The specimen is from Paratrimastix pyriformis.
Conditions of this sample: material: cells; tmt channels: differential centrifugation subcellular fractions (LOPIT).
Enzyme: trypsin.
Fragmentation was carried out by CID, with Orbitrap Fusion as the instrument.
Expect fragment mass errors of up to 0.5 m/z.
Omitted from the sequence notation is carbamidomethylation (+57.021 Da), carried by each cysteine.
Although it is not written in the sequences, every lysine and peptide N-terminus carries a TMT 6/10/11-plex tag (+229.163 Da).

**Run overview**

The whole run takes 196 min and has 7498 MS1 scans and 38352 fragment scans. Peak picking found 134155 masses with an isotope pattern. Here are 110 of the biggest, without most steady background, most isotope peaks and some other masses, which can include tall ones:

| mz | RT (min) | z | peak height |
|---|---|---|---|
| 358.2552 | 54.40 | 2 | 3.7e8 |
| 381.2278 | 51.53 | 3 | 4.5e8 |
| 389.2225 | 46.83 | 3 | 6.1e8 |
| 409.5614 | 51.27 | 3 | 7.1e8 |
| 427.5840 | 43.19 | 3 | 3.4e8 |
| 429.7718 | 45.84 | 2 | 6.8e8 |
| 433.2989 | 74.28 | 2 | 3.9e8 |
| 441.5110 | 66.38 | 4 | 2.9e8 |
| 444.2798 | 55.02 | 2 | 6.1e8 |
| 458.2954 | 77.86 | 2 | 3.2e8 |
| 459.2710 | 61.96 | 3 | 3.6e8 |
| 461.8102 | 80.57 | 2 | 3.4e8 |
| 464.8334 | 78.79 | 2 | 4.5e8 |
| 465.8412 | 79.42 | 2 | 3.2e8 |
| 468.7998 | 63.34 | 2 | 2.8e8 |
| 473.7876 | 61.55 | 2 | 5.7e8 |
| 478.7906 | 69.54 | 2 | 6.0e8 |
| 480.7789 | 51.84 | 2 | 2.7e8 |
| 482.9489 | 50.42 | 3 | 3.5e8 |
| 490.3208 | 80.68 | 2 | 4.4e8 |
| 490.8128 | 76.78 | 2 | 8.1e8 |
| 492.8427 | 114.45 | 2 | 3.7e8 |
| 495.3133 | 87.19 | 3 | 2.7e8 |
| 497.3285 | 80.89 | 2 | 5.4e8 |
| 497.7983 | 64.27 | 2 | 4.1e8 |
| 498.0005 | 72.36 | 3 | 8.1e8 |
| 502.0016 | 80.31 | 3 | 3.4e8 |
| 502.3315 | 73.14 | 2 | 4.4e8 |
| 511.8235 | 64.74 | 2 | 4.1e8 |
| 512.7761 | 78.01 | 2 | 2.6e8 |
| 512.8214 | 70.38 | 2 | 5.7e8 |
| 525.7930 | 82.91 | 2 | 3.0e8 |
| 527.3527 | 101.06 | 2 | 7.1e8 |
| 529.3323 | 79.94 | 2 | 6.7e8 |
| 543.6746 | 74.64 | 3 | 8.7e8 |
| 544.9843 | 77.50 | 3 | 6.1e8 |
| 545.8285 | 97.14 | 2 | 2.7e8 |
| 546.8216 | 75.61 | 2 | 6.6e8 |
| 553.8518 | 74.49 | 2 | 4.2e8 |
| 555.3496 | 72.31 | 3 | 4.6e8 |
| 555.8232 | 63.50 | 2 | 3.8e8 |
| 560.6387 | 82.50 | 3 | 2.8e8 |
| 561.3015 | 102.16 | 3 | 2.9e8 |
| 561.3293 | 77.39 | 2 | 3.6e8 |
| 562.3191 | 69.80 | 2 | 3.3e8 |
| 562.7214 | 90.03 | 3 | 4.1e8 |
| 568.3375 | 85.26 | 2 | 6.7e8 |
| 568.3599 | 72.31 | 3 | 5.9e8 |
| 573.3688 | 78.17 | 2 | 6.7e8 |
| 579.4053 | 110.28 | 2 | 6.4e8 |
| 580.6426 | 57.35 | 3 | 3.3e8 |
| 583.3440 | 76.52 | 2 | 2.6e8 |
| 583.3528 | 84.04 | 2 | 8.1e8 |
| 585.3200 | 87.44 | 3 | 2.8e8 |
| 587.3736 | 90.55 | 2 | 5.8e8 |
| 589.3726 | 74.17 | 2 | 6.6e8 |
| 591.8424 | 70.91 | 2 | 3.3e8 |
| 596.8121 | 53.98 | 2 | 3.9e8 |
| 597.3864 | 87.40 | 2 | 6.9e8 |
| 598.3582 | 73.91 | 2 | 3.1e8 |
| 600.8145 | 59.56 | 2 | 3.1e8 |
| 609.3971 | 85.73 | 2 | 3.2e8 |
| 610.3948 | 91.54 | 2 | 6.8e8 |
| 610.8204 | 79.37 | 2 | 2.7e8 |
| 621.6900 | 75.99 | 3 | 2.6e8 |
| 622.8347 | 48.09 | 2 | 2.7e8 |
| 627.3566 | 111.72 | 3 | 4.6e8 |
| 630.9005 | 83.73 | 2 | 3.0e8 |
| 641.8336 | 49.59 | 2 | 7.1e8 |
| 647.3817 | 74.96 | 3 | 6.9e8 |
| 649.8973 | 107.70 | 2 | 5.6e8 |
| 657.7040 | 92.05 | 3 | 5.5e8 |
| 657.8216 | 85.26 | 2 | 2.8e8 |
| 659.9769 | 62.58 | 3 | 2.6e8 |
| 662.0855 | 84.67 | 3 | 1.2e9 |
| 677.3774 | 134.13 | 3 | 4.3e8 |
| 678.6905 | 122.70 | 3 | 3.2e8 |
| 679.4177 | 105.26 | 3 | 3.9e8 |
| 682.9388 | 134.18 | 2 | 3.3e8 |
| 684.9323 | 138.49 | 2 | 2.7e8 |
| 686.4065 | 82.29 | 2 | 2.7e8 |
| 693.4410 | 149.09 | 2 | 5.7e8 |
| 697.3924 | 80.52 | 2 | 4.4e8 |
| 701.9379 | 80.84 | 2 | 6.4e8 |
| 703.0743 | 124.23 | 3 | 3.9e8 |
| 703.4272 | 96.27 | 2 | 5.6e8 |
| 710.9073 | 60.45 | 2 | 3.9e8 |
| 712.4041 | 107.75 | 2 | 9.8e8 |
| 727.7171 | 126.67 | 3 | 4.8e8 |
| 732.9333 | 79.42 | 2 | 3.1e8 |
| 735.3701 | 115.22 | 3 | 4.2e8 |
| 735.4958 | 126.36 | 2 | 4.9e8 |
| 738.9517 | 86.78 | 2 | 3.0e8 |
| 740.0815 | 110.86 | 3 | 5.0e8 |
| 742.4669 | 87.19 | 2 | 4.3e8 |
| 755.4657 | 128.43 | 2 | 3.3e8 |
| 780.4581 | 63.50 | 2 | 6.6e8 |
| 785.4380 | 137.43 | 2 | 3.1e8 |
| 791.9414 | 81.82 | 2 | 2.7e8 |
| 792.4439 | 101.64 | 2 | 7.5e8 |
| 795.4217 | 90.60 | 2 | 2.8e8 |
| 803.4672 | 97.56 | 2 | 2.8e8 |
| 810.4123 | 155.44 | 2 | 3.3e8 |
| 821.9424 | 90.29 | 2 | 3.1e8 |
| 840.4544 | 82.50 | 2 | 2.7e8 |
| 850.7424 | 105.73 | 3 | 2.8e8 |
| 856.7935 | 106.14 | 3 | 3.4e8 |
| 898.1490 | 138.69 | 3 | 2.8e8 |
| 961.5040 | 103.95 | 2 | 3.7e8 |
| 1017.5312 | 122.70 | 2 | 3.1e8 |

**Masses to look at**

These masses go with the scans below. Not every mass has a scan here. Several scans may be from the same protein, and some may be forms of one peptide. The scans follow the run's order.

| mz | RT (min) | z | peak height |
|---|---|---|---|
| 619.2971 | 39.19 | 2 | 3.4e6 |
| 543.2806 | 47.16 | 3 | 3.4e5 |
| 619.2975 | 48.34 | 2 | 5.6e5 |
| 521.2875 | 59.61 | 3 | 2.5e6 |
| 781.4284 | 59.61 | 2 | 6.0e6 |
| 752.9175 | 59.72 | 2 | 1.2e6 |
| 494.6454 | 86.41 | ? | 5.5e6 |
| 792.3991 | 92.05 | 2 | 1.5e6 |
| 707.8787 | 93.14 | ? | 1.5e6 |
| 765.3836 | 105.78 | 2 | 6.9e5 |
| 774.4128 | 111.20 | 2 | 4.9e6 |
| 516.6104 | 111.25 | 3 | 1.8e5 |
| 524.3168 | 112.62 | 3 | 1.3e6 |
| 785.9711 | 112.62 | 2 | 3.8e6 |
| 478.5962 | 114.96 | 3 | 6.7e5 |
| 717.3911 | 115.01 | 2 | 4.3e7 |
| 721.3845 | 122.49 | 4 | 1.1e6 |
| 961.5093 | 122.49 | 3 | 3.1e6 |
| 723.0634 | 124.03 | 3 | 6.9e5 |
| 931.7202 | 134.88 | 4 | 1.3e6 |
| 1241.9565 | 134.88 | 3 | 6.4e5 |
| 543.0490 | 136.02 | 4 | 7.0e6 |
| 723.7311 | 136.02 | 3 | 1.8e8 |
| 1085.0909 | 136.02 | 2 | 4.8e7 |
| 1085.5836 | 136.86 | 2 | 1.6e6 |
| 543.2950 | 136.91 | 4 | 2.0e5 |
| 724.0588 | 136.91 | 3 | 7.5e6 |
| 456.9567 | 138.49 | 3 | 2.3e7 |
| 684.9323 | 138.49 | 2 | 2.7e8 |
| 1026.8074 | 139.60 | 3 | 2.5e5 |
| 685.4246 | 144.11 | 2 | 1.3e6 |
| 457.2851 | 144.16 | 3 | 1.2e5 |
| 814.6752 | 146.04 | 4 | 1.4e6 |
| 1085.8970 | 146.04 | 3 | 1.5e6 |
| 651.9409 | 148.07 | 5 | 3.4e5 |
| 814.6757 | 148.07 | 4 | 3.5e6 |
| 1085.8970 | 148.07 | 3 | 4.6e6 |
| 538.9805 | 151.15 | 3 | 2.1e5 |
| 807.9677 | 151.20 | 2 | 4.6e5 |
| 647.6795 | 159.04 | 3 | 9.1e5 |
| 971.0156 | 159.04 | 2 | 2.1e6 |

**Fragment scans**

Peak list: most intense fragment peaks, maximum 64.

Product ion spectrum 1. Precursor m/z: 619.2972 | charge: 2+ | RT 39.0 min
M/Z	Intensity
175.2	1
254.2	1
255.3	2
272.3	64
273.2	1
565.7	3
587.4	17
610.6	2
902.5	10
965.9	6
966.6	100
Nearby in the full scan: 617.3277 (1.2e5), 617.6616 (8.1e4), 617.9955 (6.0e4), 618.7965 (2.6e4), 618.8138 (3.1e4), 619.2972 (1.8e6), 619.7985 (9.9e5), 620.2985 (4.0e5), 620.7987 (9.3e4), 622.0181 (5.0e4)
Rank 1: NMM(ox)AASDPR (about even, 50%); NM(ox)MAASDPR (about even, 40%)
The fragments leave the site open.
What each peak is under the best match: {"175.2": "y1", "272.3": "y2", "966.6": "b7", "254.2": "y2-H2O", "255.3": "y2-NH3"}

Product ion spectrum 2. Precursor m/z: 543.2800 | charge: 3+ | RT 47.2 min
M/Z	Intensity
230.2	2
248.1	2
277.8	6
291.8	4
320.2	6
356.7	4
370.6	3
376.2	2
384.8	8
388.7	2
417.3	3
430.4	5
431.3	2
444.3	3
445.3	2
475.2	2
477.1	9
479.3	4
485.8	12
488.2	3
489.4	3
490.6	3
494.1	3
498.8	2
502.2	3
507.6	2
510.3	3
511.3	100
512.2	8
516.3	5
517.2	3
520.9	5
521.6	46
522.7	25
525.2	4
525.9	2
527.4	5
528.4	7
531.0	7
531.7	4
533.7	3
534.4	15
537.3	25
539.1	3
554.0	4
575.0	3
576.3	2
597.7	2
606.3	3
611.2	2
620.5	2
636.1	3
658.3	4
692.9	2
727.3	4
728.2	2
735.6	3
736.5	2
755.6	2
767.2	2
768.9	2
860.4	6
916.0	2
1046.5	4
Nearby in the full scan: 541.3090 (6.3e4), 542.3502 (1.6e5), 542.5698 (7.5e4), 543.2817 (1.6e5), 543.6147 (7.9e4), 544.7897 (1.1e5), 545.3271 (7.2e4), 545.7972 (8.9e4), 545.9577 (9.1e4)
Rank 1: GASHGESDLQLER (almost certain, 99%)
What each peak is: {"658.3": "y5", "860.4": "y7", "1046.5": "y9", "384.8": "b6(2+)", "485.8": "b8(2+)", "606.3": "b10(2+)", "537.3": "precursor-H2O(3+)"}

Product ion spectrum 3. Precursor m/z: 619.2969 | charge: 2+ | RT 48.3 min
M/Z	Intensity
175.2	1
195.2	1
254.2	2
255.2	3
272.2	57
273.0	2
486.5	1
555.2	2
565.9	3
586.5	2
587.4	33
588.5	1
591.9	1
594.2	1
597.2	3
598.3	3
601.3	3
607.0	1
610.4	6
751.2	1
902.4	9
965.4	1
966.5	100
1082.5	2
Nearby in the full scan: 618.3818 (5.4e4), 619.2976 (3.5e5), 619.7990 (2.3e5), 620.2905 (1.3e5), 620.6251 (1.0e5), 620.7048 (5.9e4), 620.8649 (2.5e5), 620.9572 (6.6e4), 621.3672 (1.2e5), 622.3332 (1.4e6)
Rank 1: NMM(ox)AASDPR (about even, 55%); NM(ox)MAASDPR (less likely, 35%)
The fragments leave the site open.
What each peak is under the best match: {"175.2": "y1", "272.2": "y2", "966.5": "b7", "255.2": "y2-NH3", "598.3": "y6-H2O", "610.4": "precursor-H2O(2+)"}

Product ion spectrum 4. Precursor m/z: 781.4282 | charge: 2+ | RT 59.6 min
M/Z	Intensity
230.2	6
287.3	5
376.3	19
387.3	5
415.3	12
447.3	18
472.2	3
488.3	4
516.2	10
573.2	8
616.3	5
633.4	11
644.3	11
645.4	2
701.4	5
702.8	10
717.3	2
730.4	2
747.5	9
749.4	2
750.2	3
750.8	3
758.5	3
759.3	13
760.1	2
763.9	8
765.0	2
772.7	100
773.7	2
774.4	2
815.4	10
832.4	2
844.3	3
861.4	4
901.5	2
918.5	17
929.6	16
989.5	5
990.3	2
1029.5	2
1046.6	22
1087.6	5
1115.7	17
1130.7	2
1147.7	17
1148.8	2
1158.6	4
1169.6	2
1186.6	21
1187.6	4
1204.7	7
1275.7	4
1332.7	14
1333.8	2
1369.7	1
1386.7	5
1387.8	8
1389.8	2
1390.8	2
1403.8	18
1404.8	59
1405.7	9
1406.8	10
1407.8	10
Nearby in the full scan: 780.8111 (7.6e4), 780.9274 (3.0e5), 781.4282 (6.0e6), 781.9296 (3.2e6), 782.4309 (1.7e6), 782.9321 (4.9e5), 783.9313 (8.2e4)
Rank 1: GQTGAGNNWAK (almost certain, 99%)
What each peak is: {"376.3": "y1", "447.3": "y2", "633.4": "y3", "747.5": "y4", "861.4": "y5", "918.5": "y6", "989.5": "y7", "1046.6": "y8", "1147.7": "y9", "1275.7": "y10", "287.3": "b1", "415.3": "b2", "516.2": "b3", "573.2": "b4", "644.3": "b5", "701.4": "b6", "815.4": "b7", "929.6": "b8", "1115.7": "b9", "1186.6": "b10", "730.4": "y4-NH3", "1169.6": "b10-NH3", "387.3": "a2", "488.3": "a3", "1087.6": "a9", "1158.6": "a10", "772.7": "precursor-H2O(2+)", "645.4": "b5 isotope", "1148.8": "y9 isotope", "1187.6": "b10 isotope"}

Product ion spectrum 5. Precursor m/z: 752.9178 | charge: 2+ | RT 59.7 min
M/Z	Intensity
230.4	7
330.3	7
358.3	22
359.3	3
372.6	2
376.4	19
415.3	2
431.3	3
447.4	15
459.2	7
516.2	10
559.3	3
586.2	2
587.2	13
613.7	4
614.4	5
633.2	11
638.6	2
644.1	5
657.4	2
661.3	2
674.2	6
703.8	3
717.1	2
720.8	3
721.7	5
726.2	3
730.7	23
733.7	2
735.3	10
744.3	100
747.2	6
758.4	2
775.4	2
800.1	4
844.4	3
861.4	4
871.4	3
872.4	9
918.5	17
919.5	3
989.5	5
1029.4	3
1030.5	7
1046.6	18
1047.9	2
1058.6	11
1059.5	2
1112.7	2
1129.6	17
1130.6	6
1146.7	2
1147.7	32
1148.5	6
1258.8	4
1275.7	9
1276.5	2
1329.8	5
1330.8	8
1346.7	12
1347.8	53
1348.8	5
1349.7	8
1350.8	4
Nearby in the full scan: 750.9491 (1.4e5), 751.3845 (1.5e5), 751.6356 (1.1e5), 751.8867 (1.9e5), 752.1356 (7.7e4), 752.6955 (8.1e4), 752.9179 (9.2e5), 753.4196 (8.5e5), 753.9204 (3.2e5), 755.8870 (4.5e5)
Against scan 4, the neutral mass is about 57.02 Da lighter. Recurring here: that scan's y1, y2, y3, y5, y6, y7, y8 and y9. Moved by the same mass: scan 4's b2 to 358.3 (b1 here), b3 to 459.2 (b2 here), b4 to 516.2 (b3 here), b5 to 587.2 (b4 here), b7 to 758.4 (b6 here).
Rank 1: QTGAGNNWAK (almost certain, 99%)
What each peak is: {"376.4": "y1", "447.4": "y2", "633.2": "y3", "861.4": "y5", "918.5": "y6", "989.5": "y7", "1046.6": "y8", "1147.7": "y9", "358.3": "b1", "459.2": "b2", "516.2": "b3", "587.2": "b4", "758.4": "b6", "872.4": "b7", "1058.6": "b8", "1129.6": "b9", "1112.7": "b9-NH3", "330.3": "a1", "559.3": "a4", "744.3": "precursor-H2O(2+)", "919.5": "y6 isotope", "1059.5": "b8 isotope", "1148.5": "y9 isotope"}

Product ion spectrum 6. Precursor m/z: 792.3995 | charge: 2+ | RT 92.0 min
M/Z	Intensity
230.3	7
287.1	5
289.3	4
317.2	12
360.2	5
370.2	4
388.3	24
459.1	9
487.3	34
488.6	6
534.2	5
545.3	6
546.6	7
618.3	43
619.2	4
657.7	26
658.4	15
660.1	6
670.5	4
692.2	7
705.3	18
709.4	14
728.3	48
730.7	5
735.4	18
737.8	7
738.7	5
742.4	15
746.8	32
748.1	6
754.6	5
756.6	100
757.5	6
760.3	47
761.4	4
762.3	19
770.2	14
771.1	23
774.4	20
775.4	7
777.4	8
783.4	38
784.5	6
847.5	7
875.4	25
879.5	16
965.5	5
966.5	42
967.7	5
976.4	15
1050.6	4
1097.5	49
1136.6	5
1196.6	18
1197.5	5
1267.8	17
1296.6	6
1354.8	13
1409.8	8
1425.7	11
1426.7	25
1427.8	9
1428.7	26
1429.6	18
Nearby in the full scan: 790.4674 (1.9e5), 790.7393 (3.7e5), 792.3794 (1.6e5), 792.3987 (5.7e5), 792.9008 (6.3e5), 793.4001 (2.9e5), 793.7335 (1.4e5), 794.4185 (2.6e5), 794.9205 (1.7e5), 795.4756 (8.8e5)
Rank 1: SAVMSGITCCLR (almost certain, 99%)
What each peak is: {"709.4": "y5", "879.5": "y7", "966.5": "y8", "1097.5": "y9", "1196.6": "y10", "1267.8": "y11", "317.2": "b1", "388.3": "b2", "487.3": "b3", "618.3": "b4", "705.3": "b5", "762.3": "b6", "875.4": "b7", "976.4": "b8", "1136.6": "b9", "1296.6": "b10", "1409.8": "b11", "692.2": "y5-NH3", "370.2": "b2-H2O", "289.3": "a1", "360.2": "a2", "847.5": "a7", "783.4": "precursor-H2O(2+)", "619.2": "b4 isotope", "967.7": "y8 isotope", "1197.5": "y10 isotope"}

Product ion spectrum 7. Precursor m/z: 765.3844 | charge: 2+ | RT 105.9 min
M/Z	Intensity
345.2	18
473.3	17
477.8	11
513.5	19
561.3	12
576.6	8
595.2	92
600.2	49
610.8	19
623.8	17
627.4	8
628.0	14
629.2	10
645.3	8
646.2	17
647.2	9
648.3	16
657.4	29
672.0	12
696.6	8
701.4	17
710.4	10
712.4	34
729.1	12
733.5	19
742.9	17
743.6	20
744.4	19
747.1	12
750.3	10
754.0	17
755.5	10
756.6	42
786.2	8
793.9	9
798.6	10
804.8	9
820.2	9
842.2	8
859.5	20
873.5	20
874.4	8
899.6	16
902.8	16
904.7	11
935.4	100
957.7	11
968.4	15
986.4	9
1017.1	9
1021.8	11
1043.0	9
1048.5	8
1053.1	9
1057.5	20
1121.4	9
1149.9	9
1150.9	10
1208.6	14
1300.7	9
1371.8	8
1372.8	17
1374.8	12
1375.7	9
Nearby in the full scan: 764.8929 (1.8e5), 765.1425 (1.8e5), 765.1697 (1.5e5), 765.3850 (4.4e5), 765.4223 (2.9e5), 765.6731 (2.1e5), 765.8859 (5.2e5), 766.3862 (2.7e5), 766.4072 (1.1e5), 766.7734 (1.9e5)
Rank 1: NEALYDICFR (almost certain, 99%)
What each peak is: {"595.2": "y4", "710.4": "y5", "873.5": "y6", "986.4": "y7", "1057.5": "y8", "473.3": "b2", "657.4": "b4", "935.4": "b6", "1048.5": "b7", "1208.6": "b8", "968.4": "y7-H2O", "756.6": "precursor-H2O(2+)", "874.4": "y6 isotope"}

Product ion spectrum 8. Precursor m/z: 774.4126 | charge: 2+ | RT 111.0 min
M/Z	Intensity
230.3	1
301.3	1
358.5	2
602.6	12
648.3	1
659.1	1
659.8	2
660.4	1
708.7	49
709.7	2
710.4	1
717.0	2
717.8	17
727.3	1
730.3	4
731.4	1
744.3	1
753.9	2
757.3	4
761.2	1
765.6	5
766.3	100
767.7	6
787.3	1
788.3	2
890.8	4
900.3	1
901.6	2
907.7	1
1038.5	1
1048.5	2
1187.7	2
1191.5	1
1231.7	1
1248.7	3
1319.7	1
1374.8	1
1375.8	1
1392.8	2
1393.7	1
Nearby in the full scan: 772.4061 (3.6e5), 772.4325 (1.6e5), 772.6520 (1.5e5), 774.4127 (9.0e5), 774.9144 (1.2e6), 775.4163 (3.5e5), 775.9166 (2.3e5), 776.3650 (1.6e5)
Rank 1: AGPFGQIFRPDN (almost certain, 99%)
What each peak is: {"602.6": "b4", "708.7": "b11(2+)", "765.6": "precursor-H2O(2+)"}

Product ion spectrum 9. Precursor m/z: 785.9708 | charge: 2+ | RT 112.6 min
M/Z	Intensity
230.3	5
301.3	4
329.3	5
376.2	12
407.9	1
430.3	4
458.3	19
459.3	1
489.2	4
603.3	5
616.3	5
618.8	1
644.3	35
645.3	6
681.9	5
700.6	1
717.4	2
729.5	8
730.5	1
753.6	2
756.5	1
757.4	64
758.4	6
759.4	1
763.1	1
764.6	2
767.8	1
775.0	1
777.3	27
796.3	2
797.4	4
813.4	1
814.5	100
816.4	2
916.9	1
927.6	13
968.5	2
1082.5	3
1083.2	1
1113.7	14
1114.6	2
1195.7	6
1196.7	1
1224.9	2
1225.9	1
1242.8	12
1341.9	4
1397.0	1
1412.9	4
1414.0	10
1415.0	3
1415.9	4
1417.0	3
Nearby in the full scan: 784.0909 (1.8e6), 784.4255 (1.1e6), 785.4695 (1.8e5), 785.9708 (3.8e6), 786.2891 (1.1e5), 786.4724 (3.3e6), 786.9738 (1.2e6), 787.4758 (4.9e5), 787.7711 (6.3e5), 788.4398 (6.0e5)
Rank 1: VEWIPNNIK (almost certain, 99%)
What each peak is: {"376.2": "y1", "489.2": "y2", "603.3": "y3", "717.4": "y4", "814.5": "y5", "927.6": "y6", "1113.7": "y7", "1242.8": "y8", "329.3": "b1", "458.3": "b2", "644.3": "b3", "757.4": "b4", "968.5": "b6", "1082.5": "b7", "1195.7": "b8", "797.4": "y5-NH3", "301.3": "a1", "430.3": "a2", "616.3": "a3", "729.5": "a4", "777.3": "precursor-H2O(2+)", "459.3": "b2 isotope", "645.3": "b3 isotope", "758.4": "b4 isotope", "1114.6": "y7 isotope", "1196.7": "b8 isotope"}

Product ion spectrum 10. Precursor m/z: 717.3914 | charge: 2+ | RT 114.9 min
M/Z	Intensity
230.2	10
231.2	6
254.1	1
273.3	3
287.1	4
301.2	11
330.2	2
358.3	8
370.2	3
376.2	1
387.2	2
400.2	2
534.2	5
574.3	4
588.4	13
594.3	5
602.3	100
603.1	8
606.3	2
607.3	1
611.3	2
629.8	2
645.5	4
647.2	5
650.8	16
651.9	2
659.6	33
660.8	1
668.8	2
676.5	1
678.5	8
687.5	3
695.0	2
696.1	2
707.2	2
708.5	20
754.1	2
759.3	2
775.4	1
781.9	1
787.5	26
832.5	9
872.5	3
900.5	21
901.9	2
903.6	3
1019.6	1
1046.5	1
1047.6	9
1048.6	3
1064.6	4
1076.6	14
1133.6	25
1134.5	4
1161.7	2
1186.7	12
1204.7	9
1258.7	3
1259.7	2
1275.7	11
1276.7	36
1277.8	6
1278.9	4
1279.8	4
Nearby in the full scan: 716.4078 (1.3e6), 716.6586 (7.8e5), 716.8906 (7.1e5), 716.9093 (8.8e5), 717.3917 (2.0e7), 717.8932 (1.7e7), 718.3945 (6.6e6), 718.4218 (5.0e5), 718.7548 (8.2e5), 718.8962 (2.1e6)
Rank 1: AGPFGQIFRPD (almost certain, 99%)
What each peak is: {"534.2": "y4", "647.2": "y5", "832.5": "y7", "1076.6": "y9", "1133.6": "y10", "301.2": "b1", "358.3": "b2", "659.6": "b5", "787.5": "b6", "900.5": "b7", "1047.6": "b8", "650.8": "b10(2+)", "370.2": "y3-NH3", "1186.7": "b9-NH3", "273.3": "a1", "330.2": "a2", "872.5": "a7", "602.3": "b4 or b9(2+)", "708.5": "precursor-H2O(2+)", "660.8": "b5 isotope", "1048.6": "b8 isotope", "1134.5": "y10 isotope"}

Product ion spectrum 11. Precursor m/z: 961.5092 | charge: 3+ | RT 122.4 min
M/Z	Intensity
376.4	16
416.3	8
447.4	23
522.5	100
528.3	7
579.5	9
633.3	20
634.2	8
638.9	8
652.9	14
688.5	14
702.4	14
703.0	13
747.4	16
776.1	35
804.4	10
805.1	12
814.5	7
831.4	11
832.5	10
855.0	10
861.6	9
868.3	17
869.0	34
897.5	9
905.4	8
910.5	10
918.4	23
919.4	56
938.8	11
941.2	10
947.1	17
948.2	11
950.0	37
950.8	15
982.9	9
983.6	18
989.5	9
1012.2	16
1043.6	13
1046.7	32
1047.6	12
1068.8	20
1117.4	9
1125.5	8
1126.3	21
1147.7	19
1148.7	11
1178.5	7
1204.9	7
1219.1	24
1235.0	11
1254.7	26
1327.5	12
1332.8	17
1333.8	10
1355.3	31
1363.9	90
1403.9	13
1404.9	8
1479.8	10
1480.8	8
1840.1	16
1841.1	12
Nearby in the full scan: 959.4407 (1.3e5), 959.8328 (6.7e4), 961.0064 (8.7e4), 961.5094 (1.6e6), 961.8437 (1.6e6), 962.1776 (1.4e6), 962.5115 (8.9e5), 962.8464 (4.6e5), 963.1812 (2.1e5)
Against scan 4, this peptide measures about 1320.66 Da heavier. Recurring here: scan 4's y1, y2, y3, y4, y5, y7, y8 and y9.
Rank 1: GQIFRPDNFVFGQTGAGNNWAK (almost certain, 99%)
What each peak is: {"376.4": "y1", "447.4": "y2", "633.3": "y3", "747.4": "y4", "861.6": "y5", "989.5": "y7", "1046.7": "y8", "1147.7": "y9", "1332.8": "y11", "1479.8": "y12", "1840.1": "y15", "1178.5": "y19(2+)", "1235.0": "y20(2+)", "528.3": "b3", "831.4": "b5", "416.3": "b5(2+)", "1043.6": "b7", "522.5": "b7(2+)", "579.5": "b8(2+)", "652.9": "b9(2+)", "1403.9": "b10", "702.4": "b10(2+)", "776.1": "b11(2+)", "804.4": "b12(2+)", "869.0": "b13(2+)", "919.4": "b14(2+)", "982.9": "b16(2+)", "1068.8": "b18(2+)", "1125.5": "b19(2+)", "1219.1": "b20(2+)", "814.5": "b5-NH3", "634.2": "y3 isotope", "1047.6": "y8 isotope", "1148.7": "y9 isotope", "1333.8": "y11 isotope", "1404.9": "b10 isotope", "1480.8": "y12 isotope", "1841.1": "y15 isotope"}

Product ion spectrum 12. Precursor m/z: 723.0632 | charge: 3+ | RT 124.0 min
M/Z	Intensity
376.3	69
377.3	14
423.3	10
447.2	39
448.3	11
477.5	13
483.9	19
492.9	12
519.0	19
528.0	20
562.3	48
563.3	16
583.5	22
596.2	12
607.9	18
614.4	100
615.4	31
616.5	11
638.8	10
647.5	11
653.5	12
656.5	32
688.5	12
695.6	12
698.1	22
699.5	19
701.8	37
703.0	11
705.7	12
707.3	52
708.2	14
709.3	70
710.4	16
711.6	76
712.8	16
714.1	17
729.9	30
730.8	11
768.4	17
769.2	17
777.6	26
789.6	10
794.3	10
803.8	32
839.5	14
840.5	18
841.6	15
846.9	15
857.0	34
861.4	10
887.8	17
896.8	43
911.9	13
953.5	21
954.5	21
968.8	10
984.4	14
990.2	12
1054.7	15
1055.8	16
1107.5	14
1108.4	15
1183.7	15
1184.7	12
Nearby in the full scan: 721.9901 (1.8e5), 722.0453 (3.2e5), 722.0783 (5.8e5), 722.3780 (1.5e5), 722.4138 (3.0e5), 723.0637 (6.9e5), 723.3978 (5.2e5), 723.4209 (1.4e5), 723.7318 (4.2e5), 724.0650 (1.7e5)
Rank 1: ALTVPELTQ(deam)QM(ox)FDAK (highly likely, 95%)
What each peak is: {"376.3": "y1", "447.2": "y2", "562.3": "y3", "709.3": "y4", "984.4": "y6", "492.9": "y6(2+)", "607.9": "y8(2+)", "777.6": "y11(2+)", "614.4": "b4", "711.6": "b5", "840.5": "b6", "953.5": "b7", "477.5": "b7(2+)", "1054.7": "b8", "528.0": "b8(2+)", "1183.7": "b9", "656.5": "b10(2+)", "729.9": "b11(2+)", "803.8": "b12(2+)", "896.8": "b14(2+)", "519.0": "b8-H2O(2+)", "583.5": "b9-H2O(2+)", "647.5": "b10-H2O(2+)", "377.3": "y1 isotope", "448.3": "y2 isotope", "563.3": "y3 isotope", "615.4": "b4 isotope", "710.4": "y4 isotope", "1184.7": "b9 isotope"}

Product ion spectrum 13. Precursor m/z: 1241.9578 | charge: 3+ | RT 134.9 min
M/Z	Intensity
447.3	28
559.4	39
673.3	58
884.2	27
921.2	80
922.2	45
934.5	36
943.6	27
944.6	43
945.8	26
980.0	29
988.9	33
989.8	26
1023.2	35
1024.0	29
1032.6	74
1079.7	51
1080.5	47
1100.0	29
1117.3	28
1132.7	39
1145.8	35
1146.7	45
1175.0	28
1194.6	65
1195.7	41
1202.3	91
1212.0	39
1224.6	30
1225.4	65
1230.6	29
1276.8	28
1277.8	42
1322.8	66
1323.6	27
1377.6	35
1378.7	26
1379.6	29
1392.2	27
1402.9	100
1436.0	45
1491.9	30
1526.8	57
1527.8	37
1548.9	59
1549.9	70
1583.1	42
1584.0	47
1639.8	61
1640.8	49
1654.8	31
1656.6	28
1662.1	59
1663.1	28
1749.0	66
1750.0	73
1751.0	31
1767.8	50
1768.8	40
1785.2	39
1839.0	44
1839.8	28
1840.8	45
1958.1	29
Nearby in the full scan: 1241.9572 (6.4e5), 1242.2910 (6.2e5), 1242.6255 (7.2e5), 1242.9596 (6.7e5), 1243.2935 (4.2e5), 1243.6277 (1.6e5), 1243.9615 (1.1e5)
Rank 1: EAESCDCLQGFQIAHSLGGGTGSGMGTLLIAK (almost certain, 99%)
What each peak is: {"447.3": "y2", "673.3": "y4", "944.6": "y7", "1132.7": "y9", "1276.8": "y11", "1377.6": "y12", "1491.9": "y14", "1548.9": "y15", "1662.1": "y16", "1749.0": "y17", "943.6": "y18(2+)", "1100.0": "y21(2+)", "559.4": "b3", "1194.6": "b8", "1379.6": "b10", "1654.8": "b12", "1767.8": "b13", "1839.0": "b14", "1117.3": "b18(2+)", "1145.8": "b19(2+)", "1224.6": "b21(2+)", "1583.1": "b29(2+)", "1639.8": "b30(2+)", "1958.1": "b15-H2O", "945.8": "y7 isotope", "1195.7": "b8 isotope", "1378.7": "y12 isotope", "1549.9": "y15 isotope", "1663.1": "y16 isotope", "1750.0": "y17 isotope", "1768.8": "b13 isotope", "1839.8": "b14 isotope"}

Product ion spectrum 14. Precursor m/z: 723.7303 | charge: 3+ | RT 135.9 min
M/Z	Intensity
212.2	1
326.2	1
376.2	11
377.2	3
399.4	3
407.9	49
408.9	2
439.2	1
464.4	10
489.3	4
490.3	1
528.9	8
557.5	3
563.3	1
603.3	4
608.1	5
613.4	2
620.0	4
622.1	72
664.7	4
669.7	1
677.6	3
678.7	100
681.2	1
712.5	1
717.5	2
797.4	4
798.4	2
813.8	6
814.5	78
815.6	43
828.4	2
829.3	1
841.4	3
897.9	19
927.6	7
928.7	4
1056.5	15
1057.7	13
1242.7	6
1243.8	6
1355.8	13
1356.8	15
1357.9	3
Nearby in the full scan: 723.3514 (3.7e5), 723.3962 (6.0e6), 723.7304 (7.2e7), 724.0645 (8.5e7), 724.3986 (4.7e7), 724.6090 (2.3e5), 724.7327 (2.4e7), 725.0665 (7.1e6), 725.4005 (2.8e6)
Against scan 9, the neutral mass is about 598.24 Da heavier. Shared peaks include that scan's y1, y2, y3, y4, y5 and y8. Moved by the same mass: that scan's b2 to 1056.5 (b7 here), b4 to 1355.8 (b9 here).
Rank 1: NSSYFVEWIPNNIK (almost certain, 99%)
What each peak is: {"376.2": "y1", "489.3": "y2", "603.3": "y3", "717.5": "y4", "814.5": "y5", "407.9": "y5(2+)", "557.5": "y7(2+)", "1242.7": "y8", "828.4": "b5", "1056.5": "b7", "528.9": "b7(2+)", "1355.8": "b9", "678.7": "b9(2+)", "841.4": "b12(2+)", "897.9": "b13(2+)", "797.4": "y5-NH3", "464.4": "y6(2+) or b6(2+)", "622.1": "y8(2+) or b8(2+)", "377.2": "y1 isotope", "798.4": "y5-NH3 isotope", "815.6": "y5 isotope", "829.3": "b5 isotope"}

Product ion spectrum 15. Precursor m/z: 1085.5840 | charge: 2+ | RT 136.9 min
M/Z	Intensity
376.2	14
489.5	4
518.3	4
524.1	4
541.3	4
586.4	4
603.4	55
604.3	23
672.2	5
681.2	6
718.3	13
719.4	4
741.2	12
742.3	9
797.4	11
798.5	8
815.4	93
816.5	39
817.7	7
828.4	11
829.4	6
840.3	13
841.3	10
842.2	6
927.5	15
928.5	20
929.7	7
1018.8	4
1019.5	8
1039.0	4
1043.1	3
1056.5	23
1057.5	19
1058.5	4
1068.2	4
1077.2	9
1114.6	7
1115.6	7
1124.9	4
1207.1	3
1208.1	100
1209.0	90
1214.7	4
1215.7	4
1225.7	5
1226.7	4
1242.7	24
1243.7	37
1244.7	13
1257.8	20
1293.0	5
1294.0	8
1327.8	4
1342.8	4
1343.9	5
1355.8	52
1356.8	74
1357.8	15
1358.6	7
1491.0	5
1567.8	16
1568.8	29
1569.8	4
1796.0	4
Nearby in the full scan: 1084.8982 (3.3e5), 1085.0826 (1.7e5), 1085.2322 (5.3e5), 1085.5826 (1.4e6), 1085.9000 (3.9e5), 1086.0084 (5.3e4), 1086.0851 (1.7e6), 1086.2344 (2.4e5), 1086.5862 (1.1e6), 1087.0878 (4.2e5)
Against scan 14, the neutral mass is about 0.98 Da heavier. The peaks in common include that scan's b5, b7, b9, y1, y2 and y3.
Rank 1: NSSYFVEWIPN(deam)NIK (almost certain, 98%)
What each peak is: {"376.2": "y1", "489.5": "y2", "603.4": "y3", "718.3": "y4", "815.4": "y5", "928.5": "y6", "1114.6": "y7", "1243.7": "y8", "1342.8": "y9", "518.3": "b3", "681.2": "b4", "828.4": "b5", "927.5": "b6", "1056.5": "b7", "1242.7": "b8", "1355.8": "b9", "1567.8": "b11", "586.4": "y3-NH3", "797.4": "y5-H2O", "1214.7": "a8", "1327.8": "a9", "604.3": "y3 isotope", "719.4": "y4 isotope", "816.5": "y5 isotope", "829.4": "b5 isotope", "929.7": "y6 isotope", "1057.5": "b7 isotope", "1244.7": "y8 isotope"}

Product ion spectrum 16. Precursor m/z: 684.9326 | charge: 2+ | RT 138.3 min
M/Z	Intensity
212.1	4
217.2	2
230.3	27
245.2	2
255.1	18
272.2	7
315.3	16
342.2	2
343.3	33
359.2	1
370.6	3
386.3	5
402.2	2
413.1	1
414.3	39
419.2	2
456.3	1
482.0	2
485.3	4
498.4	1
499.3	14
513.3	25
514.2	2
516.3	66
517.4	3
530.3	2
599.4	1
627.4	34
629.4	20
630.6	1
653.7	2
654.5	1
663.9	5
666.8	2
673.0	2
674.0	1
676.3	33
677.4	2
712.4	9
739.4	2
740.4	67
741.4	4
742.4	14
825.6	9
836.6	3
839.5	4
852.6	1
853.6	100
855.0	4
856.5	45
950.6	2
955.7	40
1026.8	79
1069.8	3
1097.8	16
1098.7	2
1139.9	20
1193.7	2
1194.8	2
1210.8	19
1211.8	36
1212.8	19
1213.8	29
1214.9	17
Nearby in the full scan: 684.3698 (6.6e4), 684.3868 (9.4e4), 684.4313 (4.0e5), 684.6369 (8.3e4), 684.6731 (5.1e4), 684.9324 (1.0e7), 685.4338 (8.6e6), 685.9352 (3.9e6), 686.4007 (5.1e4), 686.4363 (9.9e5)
Rank 1: LAVNLIPFPR (almost certain, 99%)
What each peak is: {"272.2": "y2", "419.2": "y3", "516.3": "y4", "629.4": "y5", "742.4": "y6", "856.5": "y7", "955.7": "y8", "1026.8": "y9", "343.3": "b1", "414.3": "b2", "513.3": "b3", "627.4": "b4", "740.4": "b5", "853.6": "b6", "950.6": "b7", "1097.8": "b8", "1194.8": "b9", "255.1": "y2-NH3", "402.2": "y3-NH3", "499.3": "y4-NH3", "839.5": "y7-NH3", "836.6": "b6-NH3", "386.3": "a2", "485.3": "a3", "712.4": "a5", "825.6": "a6", "1069.8": "a8", "315.3": "a1 or y5(2+)", "676.3": "precursor-H2O(2+)", "514.2": "b3 isotope", "517.4": "y4 isotope", "741.4": "b5 isotope", "1098.7": "b8 isotope"}

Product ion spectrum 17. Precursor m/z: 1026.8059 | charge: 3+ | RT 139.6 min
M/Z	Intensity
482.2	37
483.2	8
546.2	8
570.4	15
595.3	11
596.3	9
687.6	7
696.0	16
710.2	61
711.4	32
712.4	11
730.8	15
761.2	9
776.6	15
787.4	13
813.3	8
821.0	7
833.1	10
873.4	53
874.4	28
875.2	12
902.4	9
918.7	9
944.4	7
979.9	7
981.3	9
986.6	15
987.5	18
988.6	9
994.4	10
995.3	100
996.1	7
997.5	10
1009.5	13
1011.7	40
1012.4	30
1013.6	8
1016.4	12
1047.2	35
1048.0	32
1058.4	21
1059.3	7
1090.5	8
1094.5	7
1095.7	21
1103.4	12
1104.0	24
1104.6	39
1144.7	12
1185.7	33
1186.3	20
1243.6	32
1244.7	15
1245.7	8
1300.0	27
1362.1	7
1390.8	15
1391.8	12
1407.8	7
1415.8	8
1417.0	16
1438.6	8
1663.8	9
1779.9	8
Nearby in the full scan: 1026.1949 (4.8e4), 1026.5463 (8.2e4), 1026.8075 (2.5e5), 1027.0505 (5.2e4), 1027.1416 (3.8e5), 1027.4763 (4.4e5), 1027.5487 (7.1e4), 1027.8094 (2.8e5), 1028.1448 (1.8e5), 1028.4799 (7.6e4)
Compared with scan 7, this peptide measures about 1548.64 Da heavier. The peaks in common include that scan's y4, y5, y6 and y7.
Rank 1: QLVENSDEVM(ox)CIDNEALYDICFR (almost certain, 99%)
What each peak is: {"482.2": "y3", "595.3": "y4", "710.2": "y5", "873.4": "y6", "986.6": "y7", "1415.8": "y11", "918.7": "y14(2+)", "570.4": "b3", "813.3": "b5", "1144.7": "b8", "1243.6": "b9", "1390.8": "b10", "696.0": "b10(2+)", "1663.8": "b12", "1011.7": "b15(2+)", "1047.2": "b16(2+)", "1104.0": "b17(2+)", "997.5": "b7-H2O", "1094.5": "b17-H2O(2+)", "987.5": "a7", "483.2": "y3 isotope", "711.4": "y5 isotope", "874.4": "y6 isotope", "1244.7": "b9 isotope", "1391.8": "b10 isotope"}

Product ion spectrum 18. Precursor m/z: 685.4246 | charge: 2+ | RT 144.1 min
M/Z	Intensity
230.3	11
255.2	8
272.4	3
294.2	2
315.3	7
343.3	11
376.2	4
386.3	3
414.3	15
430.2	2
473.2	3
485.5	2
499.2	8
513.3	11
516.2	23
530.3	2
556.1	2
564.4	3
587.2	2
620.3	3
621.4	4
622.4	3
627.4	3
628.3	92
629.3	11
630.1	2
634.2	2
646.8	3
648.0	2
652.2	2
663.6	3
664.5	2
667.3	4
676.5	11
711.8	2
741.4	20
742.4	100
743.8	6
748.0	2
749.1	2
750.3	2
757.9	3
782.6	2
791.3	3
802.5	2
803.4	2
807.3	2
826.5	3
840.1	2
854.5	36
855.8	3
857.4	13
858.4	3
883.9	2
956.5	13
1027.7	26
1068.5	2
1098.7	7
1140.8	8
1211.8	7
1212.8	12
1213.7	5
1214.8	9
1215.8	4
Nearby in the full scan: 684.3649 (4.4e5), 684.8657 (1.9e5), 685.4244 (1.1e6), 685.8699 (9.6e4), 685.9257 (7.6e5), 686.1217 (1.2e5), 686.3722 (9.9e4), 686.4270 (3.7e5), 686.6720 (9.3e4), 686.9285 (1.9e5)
Compared with scan 16, the neutral mass is about 0.98 Da heavier. The peaks in common include that scan's b1, b2, b3, y4, y5 and y6.
Rank 1: LAVN(deam)LIPFPR (almost certain, 99%)
What each peak is: {"516.2": "y4", "629.3": "y5", "742.4": "y6", "857.4": "y7", "956.5": "y8", "1027.7": "y9", "343.3": "b1", "414.3": "b2", "513.3": "b3", "628.3": "b4", "741.4": "b5", "854.5": "b6", "1098.7": "b8", "499.2": "y4-NH3", "386.3": "a2", "826.5": "a6", "676.5": "precursor-H2O(2+)", "630.1": "y5 isotope", "858.4": "y7 isotope"}

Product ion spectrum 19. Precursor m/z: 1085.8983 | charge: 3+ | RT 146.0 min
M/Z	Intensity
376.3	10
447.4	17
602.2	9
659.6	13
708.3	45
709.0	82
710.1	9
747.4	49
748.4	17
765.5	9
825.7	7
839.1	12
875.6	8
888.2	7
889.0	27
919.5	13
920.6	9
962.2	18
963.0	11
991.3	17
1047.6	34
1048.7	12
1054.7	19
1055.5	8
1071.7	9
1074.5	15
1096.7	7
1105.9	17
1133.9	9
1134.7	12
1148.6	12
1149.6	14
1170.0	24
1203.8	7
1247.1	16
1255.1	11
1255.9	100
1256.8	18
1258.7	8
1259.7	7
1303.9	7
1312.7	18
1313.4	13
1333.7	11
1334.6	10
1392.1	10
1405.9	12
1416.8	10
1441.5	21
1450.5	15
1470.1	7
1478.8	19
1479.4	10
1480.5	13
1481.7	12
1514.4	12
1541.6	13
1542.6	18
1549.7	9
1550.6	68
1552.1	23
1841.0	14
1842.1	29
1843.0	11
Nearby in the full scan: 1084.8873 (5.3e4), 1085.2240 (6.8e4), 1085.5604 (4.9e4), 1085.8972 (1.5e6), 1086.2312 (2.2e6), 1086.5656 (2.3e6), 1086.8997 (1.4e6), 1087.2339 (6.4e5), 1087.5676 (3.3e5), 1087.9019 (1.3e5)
Relative to scan 11, this peptide measures about 373.17 Da heavier. The peaks in common include that scan's y1, y2 and y4. Moved by the same mass, divided by the ion's charge: scan 11's b8(2+) to 765.5 (b12(2+) here), b9(2+) to 839.1 (b13(2+) here), b18(2+) to 1255.1 (b22(2+) here).
Rank 1: AGPFGQIFRPDNFVFGQTGAGN(deam)NWAK (highly likely, 90%); AGPFGQIFRPDNFVFGQTGAGNN(deam)WAK (less likely, 5%)
The fragments leave the site open.
What each peak is under the best match: {"376.3": "y1", "447.4": "y2", "747.4": "y4", "919.5": "y6", "1148.6": "y9", "1333.7": "y11", "1480.5": "y12", "1841.0": "y15", "1203.8": "b9", "708.3": "b11(2+)", "765.5": "b12(2+)", "839.1": "b13(2+)", "962.2": "b15(2+)", "1054.7": "b17(2+)", "1133.9": "b19(2+)", "1255.1": "b22(2+)", "1258.7": "y10-H2O", "1470.1": "y25-NH3(2+)", "602.2": "b4 or b9(2+)", "1047.6": "y8 or b8", "748.4": "y4 isotope", "920.6": "y6 isotope", "1334.6": "y11 isotope", "1481.7": "y12 isotope"}

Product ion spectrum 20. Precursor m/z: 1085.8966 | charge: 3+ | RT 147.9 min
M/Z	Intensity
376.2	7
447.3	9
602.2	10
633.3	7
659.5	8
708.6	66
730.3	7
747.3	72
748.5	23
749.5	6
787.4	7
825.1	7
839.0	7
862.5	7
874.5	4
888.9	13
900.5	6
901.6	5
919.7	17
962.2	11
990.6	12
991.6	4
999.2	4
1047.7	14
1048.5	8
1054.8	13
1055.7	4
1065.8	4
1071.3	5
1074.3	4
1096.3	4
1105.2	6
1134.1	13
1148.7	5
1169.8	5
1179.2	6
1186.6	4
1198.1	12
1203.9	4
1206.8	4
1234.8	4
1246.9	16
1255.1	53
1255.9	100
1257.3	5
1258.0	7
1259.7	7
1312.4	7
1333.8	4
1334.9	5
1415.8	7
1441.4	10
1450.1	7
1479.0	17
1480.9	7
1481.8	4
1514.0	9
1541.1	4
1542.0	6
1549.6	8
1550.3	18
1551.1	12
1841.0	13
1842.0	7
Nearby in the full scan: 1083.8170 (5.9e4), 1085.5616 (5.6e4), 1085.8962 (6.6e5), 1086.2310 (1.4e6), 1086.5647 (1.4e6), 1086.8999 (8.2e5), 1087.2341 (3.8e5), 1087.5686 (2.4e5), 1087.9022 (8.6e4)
Same precursor as scan 19, but 2 min later. Recurring here: that scan's y1, y2, y4, y6, y9, y11, y12 and y15.
Rank 1: AGPFGQIFRPDNFVFGQTGAGN(deam)NWAK (highly likely, 95%)
What each peak is: {"376.2": "y1", "447.3": "y2", "747.3": "y4", "862.5": "y5", "919.7": "y6", "990.6": "y7", "1148.7": "y9", "1333.8": "y11", "1480.9": "y12", "1841.0": "y15", "659.5": "b5", "787.4": "b6", "900.5": "b7", "1203.9": "b9", "1415.8": "b11", "708.6": "b11(2+)", "839.0": "b13(2+)", "888.9": "b14(2+)", "962.2": "b15(2+)", "1054.8": "b17(2+)", "1255.1": "b22(2+)", "1312.4": "b23(2+)", "1259.7": "y10-NH3", "1186.6": "b9-NH3", "1047.7": "y8 or b8", "748.5": "y4 isotope", "991.6": "y7 isotope", "1481.8": "y12 isotope", "1842.0": "y15 isotope"}

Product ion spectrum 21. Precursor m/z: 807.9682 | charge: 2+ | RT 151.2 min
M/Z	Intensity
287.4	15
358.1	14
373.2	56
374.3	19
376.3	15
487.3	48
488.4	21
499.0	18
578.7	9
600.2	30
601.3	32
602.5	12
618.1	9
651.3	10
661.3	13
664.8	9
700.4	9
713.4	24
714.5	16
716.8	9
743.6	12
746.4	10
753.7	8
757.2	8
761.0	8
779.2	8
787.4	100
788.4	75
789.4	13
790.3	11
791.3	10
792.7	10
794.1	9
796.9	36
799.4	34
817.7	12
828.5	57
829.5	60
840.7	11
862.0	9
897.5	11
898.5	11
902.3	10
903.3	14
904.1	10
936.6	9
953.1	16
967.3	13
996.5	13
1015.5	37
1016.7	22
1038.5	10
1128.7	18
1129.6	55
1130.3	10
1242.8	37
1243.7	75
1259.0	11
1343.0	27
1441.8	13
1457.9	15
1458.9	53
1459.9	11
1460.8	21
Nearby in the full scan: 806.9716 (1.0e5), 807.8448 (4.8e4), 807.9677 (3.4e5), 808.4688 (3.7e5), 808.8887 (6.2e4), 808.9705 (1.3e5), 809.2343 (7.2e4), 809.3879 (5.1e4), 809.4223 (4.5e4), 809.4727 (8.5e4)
Rank 1: GAELIDSVLDVVR (almost certain, 99%)
What each peak is: {"373.2": "y3", "601.3": "y5", "700.4": "y6", "787.4": "y7", "902.3": "y8", "1015.5": "y9", "1128.7": "y10", "664.8": "y12(2+)", "287.4": "b1", "358.1": "b2", "487.3": "b3", "600.2": "b4", "713.4": "b5", "828.5": "b6", "1242.8": "b10", "897.5": "b7-H2O", "996.5": "b8-H2O", "374.3": "y3 isotope"}

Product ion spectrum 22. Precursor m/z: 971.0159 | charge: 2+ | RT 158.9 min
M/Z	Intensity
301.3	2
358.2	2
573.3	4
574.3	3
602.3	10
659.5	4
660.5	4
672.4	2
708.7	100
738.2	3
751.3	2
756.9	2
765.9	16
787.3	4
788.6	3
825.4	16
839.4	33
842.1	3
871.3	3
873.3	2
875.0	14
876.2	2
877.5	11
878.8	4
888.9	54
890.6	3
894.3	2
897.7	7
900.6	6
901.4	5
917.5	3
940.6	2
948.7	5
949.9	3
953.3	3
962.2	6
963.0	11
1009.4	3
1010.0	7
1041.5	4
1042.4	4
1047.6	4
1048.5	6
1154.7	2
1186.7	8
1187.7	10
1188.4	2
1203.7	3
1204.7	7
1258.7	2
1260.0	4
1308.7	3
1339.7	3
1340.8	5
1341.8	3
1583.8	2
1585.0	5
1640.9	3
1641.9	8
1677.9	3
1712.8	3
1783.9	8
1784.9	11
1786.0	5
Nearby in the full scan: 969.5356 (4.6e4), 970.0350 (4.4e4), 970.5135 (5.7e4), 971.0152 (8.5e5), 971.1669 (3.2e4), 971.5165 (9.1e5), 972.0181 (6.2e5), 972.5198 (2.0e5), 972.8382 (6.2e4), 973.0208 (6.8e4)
Against scan 10, this peptide measures about 507.25 Da heavier. Recurring here: that scan's b1, b2, b5, b6, b7 and b8. Shifted by that mass: that scan's y4 to 1041.5 (y8 here), y5 to 1154.7 (y9 here), y7 to 1339.7 (y11 here), y9 to 1583.8 (y13 here), y10 to 1640.9 (y14 here).
Rank 1: AGPFGQIFRPDNFVF (almost certain, 99%)
What each peak is: {"738.2": "y6", "1041.5": "y8", "1154.7": "y9", "1339.7": "y11", "1583.8": "y13", "1640.9": "y14", "301.3": "b1", "358.2": "b2", "602.3": "b4", "659.5": "b5", "787.3": "b6", "900.6": "b7", "1047.6": "b8", "1203.7": "b9", "708.7": "b11(2+)", "765.9": "b12(2+)", "839.4": "b13(2+)", "888.9": "b14(2+)", "877.5": "y7-NH3", "1186.7": "b9-NH3", "962.2": "precursor-H2O(2+)"}

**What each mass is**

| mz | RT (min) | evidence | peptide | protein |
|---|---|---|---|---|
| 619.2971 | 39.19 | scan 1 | NMM(ox)AASDPR (site uncertain) | Tubulin beta chain (A0ABQ8UUD6) |
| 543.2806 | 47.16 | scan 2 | GASHGESDLQLER | Tubulin beta chain (A0ABQ8UUD6) |
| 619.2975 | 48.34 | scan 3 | NMM(ox)AASDPR (site uncertain) | Tubulin beta chain (A0ABQ8UUD6) |
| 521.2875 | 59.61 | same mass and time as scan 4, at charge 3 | GQTGAGNNWAK | Tubulin beta chain (A0ABQ8UUD6) |
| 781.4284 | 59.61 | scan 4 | GQTGAGNNWAK | Tubulin beta chain (A0ABQ8UUD6) |
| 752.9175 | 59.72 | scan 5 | QTGAGNNWAK | Tubulin beta chain (A0ABQ8UUD6) |
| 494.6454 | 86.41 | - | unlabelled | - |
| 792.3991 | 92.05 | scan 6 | SAVMSGITCCLR | Tubulin beta chain (A0ABQ8UUD6) |
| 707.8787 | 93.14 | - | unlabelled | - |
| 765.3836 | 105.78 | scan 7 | NEALYDICFR | Tubulin beta chain (A0ABQ8UUD6) |
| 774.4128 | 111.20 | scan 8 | AGPFGQIFRPDN | Tubulin beta chain (A0ABQ8UUD6) |
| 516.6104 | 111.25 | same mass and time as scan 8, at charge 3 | AGPFGQIFRPDN | Tubulin beta chain (A0ABQ8UUD6) |
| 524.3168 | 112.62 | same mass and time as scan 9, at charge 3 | VEWIPNNIK | Tubulin beta chain (A0ABQ8UUD6) |
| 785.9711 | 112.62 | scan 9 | VEWIPNNIK | Tubulin beta chain (A0ABQ8UUD6) |
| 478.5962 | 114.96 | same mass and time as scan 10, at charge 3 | AGPFGQIFRPD | Tubulin beta chain (A0ABQ8UUD6) |
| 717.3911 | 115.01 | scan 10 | AGPFGQIFRPD | Tubulin beta chain (A0ABQ8UUD6) |
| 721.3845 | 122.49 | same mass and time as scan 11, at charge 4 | GQIFRPDNFVFGQTGAGNNWAK | Tubulin beta chain (A0ABQ8UUD6) |
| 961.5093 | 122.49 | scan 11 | GQIFRPDNFVFGQTGAGNNWAK | Tubulin beta chain (A0ABQ8UUD6) |
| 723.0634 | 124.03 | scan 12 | ALTVPELTQ(deam)QM(ox)FDAK | Tubulin beta chain (A0ABQ8UUD6) |
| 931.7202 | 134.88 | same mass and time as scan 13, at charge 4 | EAESCDCLQGFQIAHSLGGGTGSGMGTLLIAK | Tubulin beta chain (A0ABQ8UUD6) |
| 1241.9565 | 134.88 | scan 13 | EAESCDCLQGFQIAHSLGGGTGSGMGTLLIAK | Tubulin beta chain (A0ABQ8UUD6) |
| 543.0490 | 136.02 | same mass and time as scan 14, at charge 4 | NSSYFVEWIPNNIK | Tubulin beta chain (A0ABQ8UUD6) |
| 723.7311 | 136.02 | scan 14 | NSSYFVEWIPNNIK | Tubulin beta chain (A0ABQ8UUD6) |
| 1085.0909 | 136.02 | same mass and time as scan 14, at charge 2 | NSSYFVEWIPNNIK | Tubulin beta chain (A0ABQ8UUD6) |
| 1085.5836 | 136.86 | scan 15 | NSSYFVEWIPN(deam)NIK | Tubulin beta chain (A0ABQ8UUD6) |
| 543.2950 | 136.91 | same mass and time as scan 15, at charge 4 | NSSYFVEWIPN(deam)NIK | Tubulin beta chain (A0ABQ8UUD6) |
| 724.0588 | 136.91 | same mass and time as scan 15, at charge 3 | NSSYFVEWIPN(deam)NIK | Tubulin beta chain (A0ABQ8UUD6) |
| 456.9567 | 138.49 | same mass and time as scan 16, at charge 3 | LAVNLIPFPR | Tubulin beta chain (A0ABQ8UUD6) |
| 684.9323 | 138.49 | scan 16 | LAVNLIPFPR | Tubulin beta chain (A0ABQ8UUD6) |
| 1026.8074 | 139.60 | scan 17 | QLVENSDEVM(ox)CIDNEALYDICFR | Tubulin beta chain (A0ABQ8UUD6) |
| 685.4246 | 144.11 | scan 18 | LAVN(deam)LIPFPR | Tubulin beta chain (A0ABQ8UUD6) |
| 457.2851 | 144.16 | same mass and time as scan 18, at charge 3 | LAVN(deam)LIPFPR | Tubulin beta chain (A0ABQ8UUD6) |
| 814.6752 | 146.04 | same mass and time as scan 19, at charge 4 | AGPFGQIFRPDNFVFGQTGAGN(deam)NWAK (site uncertain) | Tubulin beta chain (A0ABQ8UUD6) |
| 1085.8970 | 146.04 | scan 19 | AGPFGQIFRPDNFVFGQTGAGN(deam)NWAK (site uncertain) | Tubulin beta chain (A0ABQ8UUD6) |
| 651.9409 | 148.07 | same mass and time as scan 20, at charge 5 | AGPFGQIFRPDNFVFGQTGAGN(deam)NWAK | Tubulin beta chain (A0ABQ8UUD6) |
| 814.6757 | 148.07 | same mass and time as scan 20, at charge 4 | AGPFGQIFRPDNFVFGQTGAGN(deam)NWAK | Tubulin beta chain (A0ABQ8UUD6) |
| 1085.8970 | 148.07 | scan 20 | AGPFGQIFRPDNFVFGQTGAGN(deam)NWAK | Tubulin beta chain (A0ABQ8UUD6) |
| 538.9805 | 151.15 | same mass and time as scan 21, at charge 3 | GAELIDSVLDVVR | Tubulin beta chain (A0ABQ8UUD6) |
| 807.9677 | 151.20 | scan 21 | GAELIDSVLDVVR | Tubulin beta chain (A0ABQ8UUD6) |
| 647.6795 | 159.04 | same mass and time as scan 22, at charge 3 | AGPFGQIFRPDNFVF | Tubulin beta chain (A0ABQ8UUD6) |
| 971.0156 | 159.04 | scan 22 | AGPFGQIFRPDNFVF | Tubulin beta chain (A0ABQ8UUD6) |

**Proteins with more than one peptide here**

- Scans 1, 2, 3, 4, 5, 6, 7, 8, 9, 10, 11, 12, 13, 14, 15, 16, 17, 18, 19, 20, 21 and 22: 18 peptides of Tubulin beta chain (PAPYR_744, A0ABQ8UUD6). These scans cover residues 34-46, 78-103, 109-121, 123-154, 191-213, 230-241, 253-262, 283-306 and 337-350 of its 452 residues.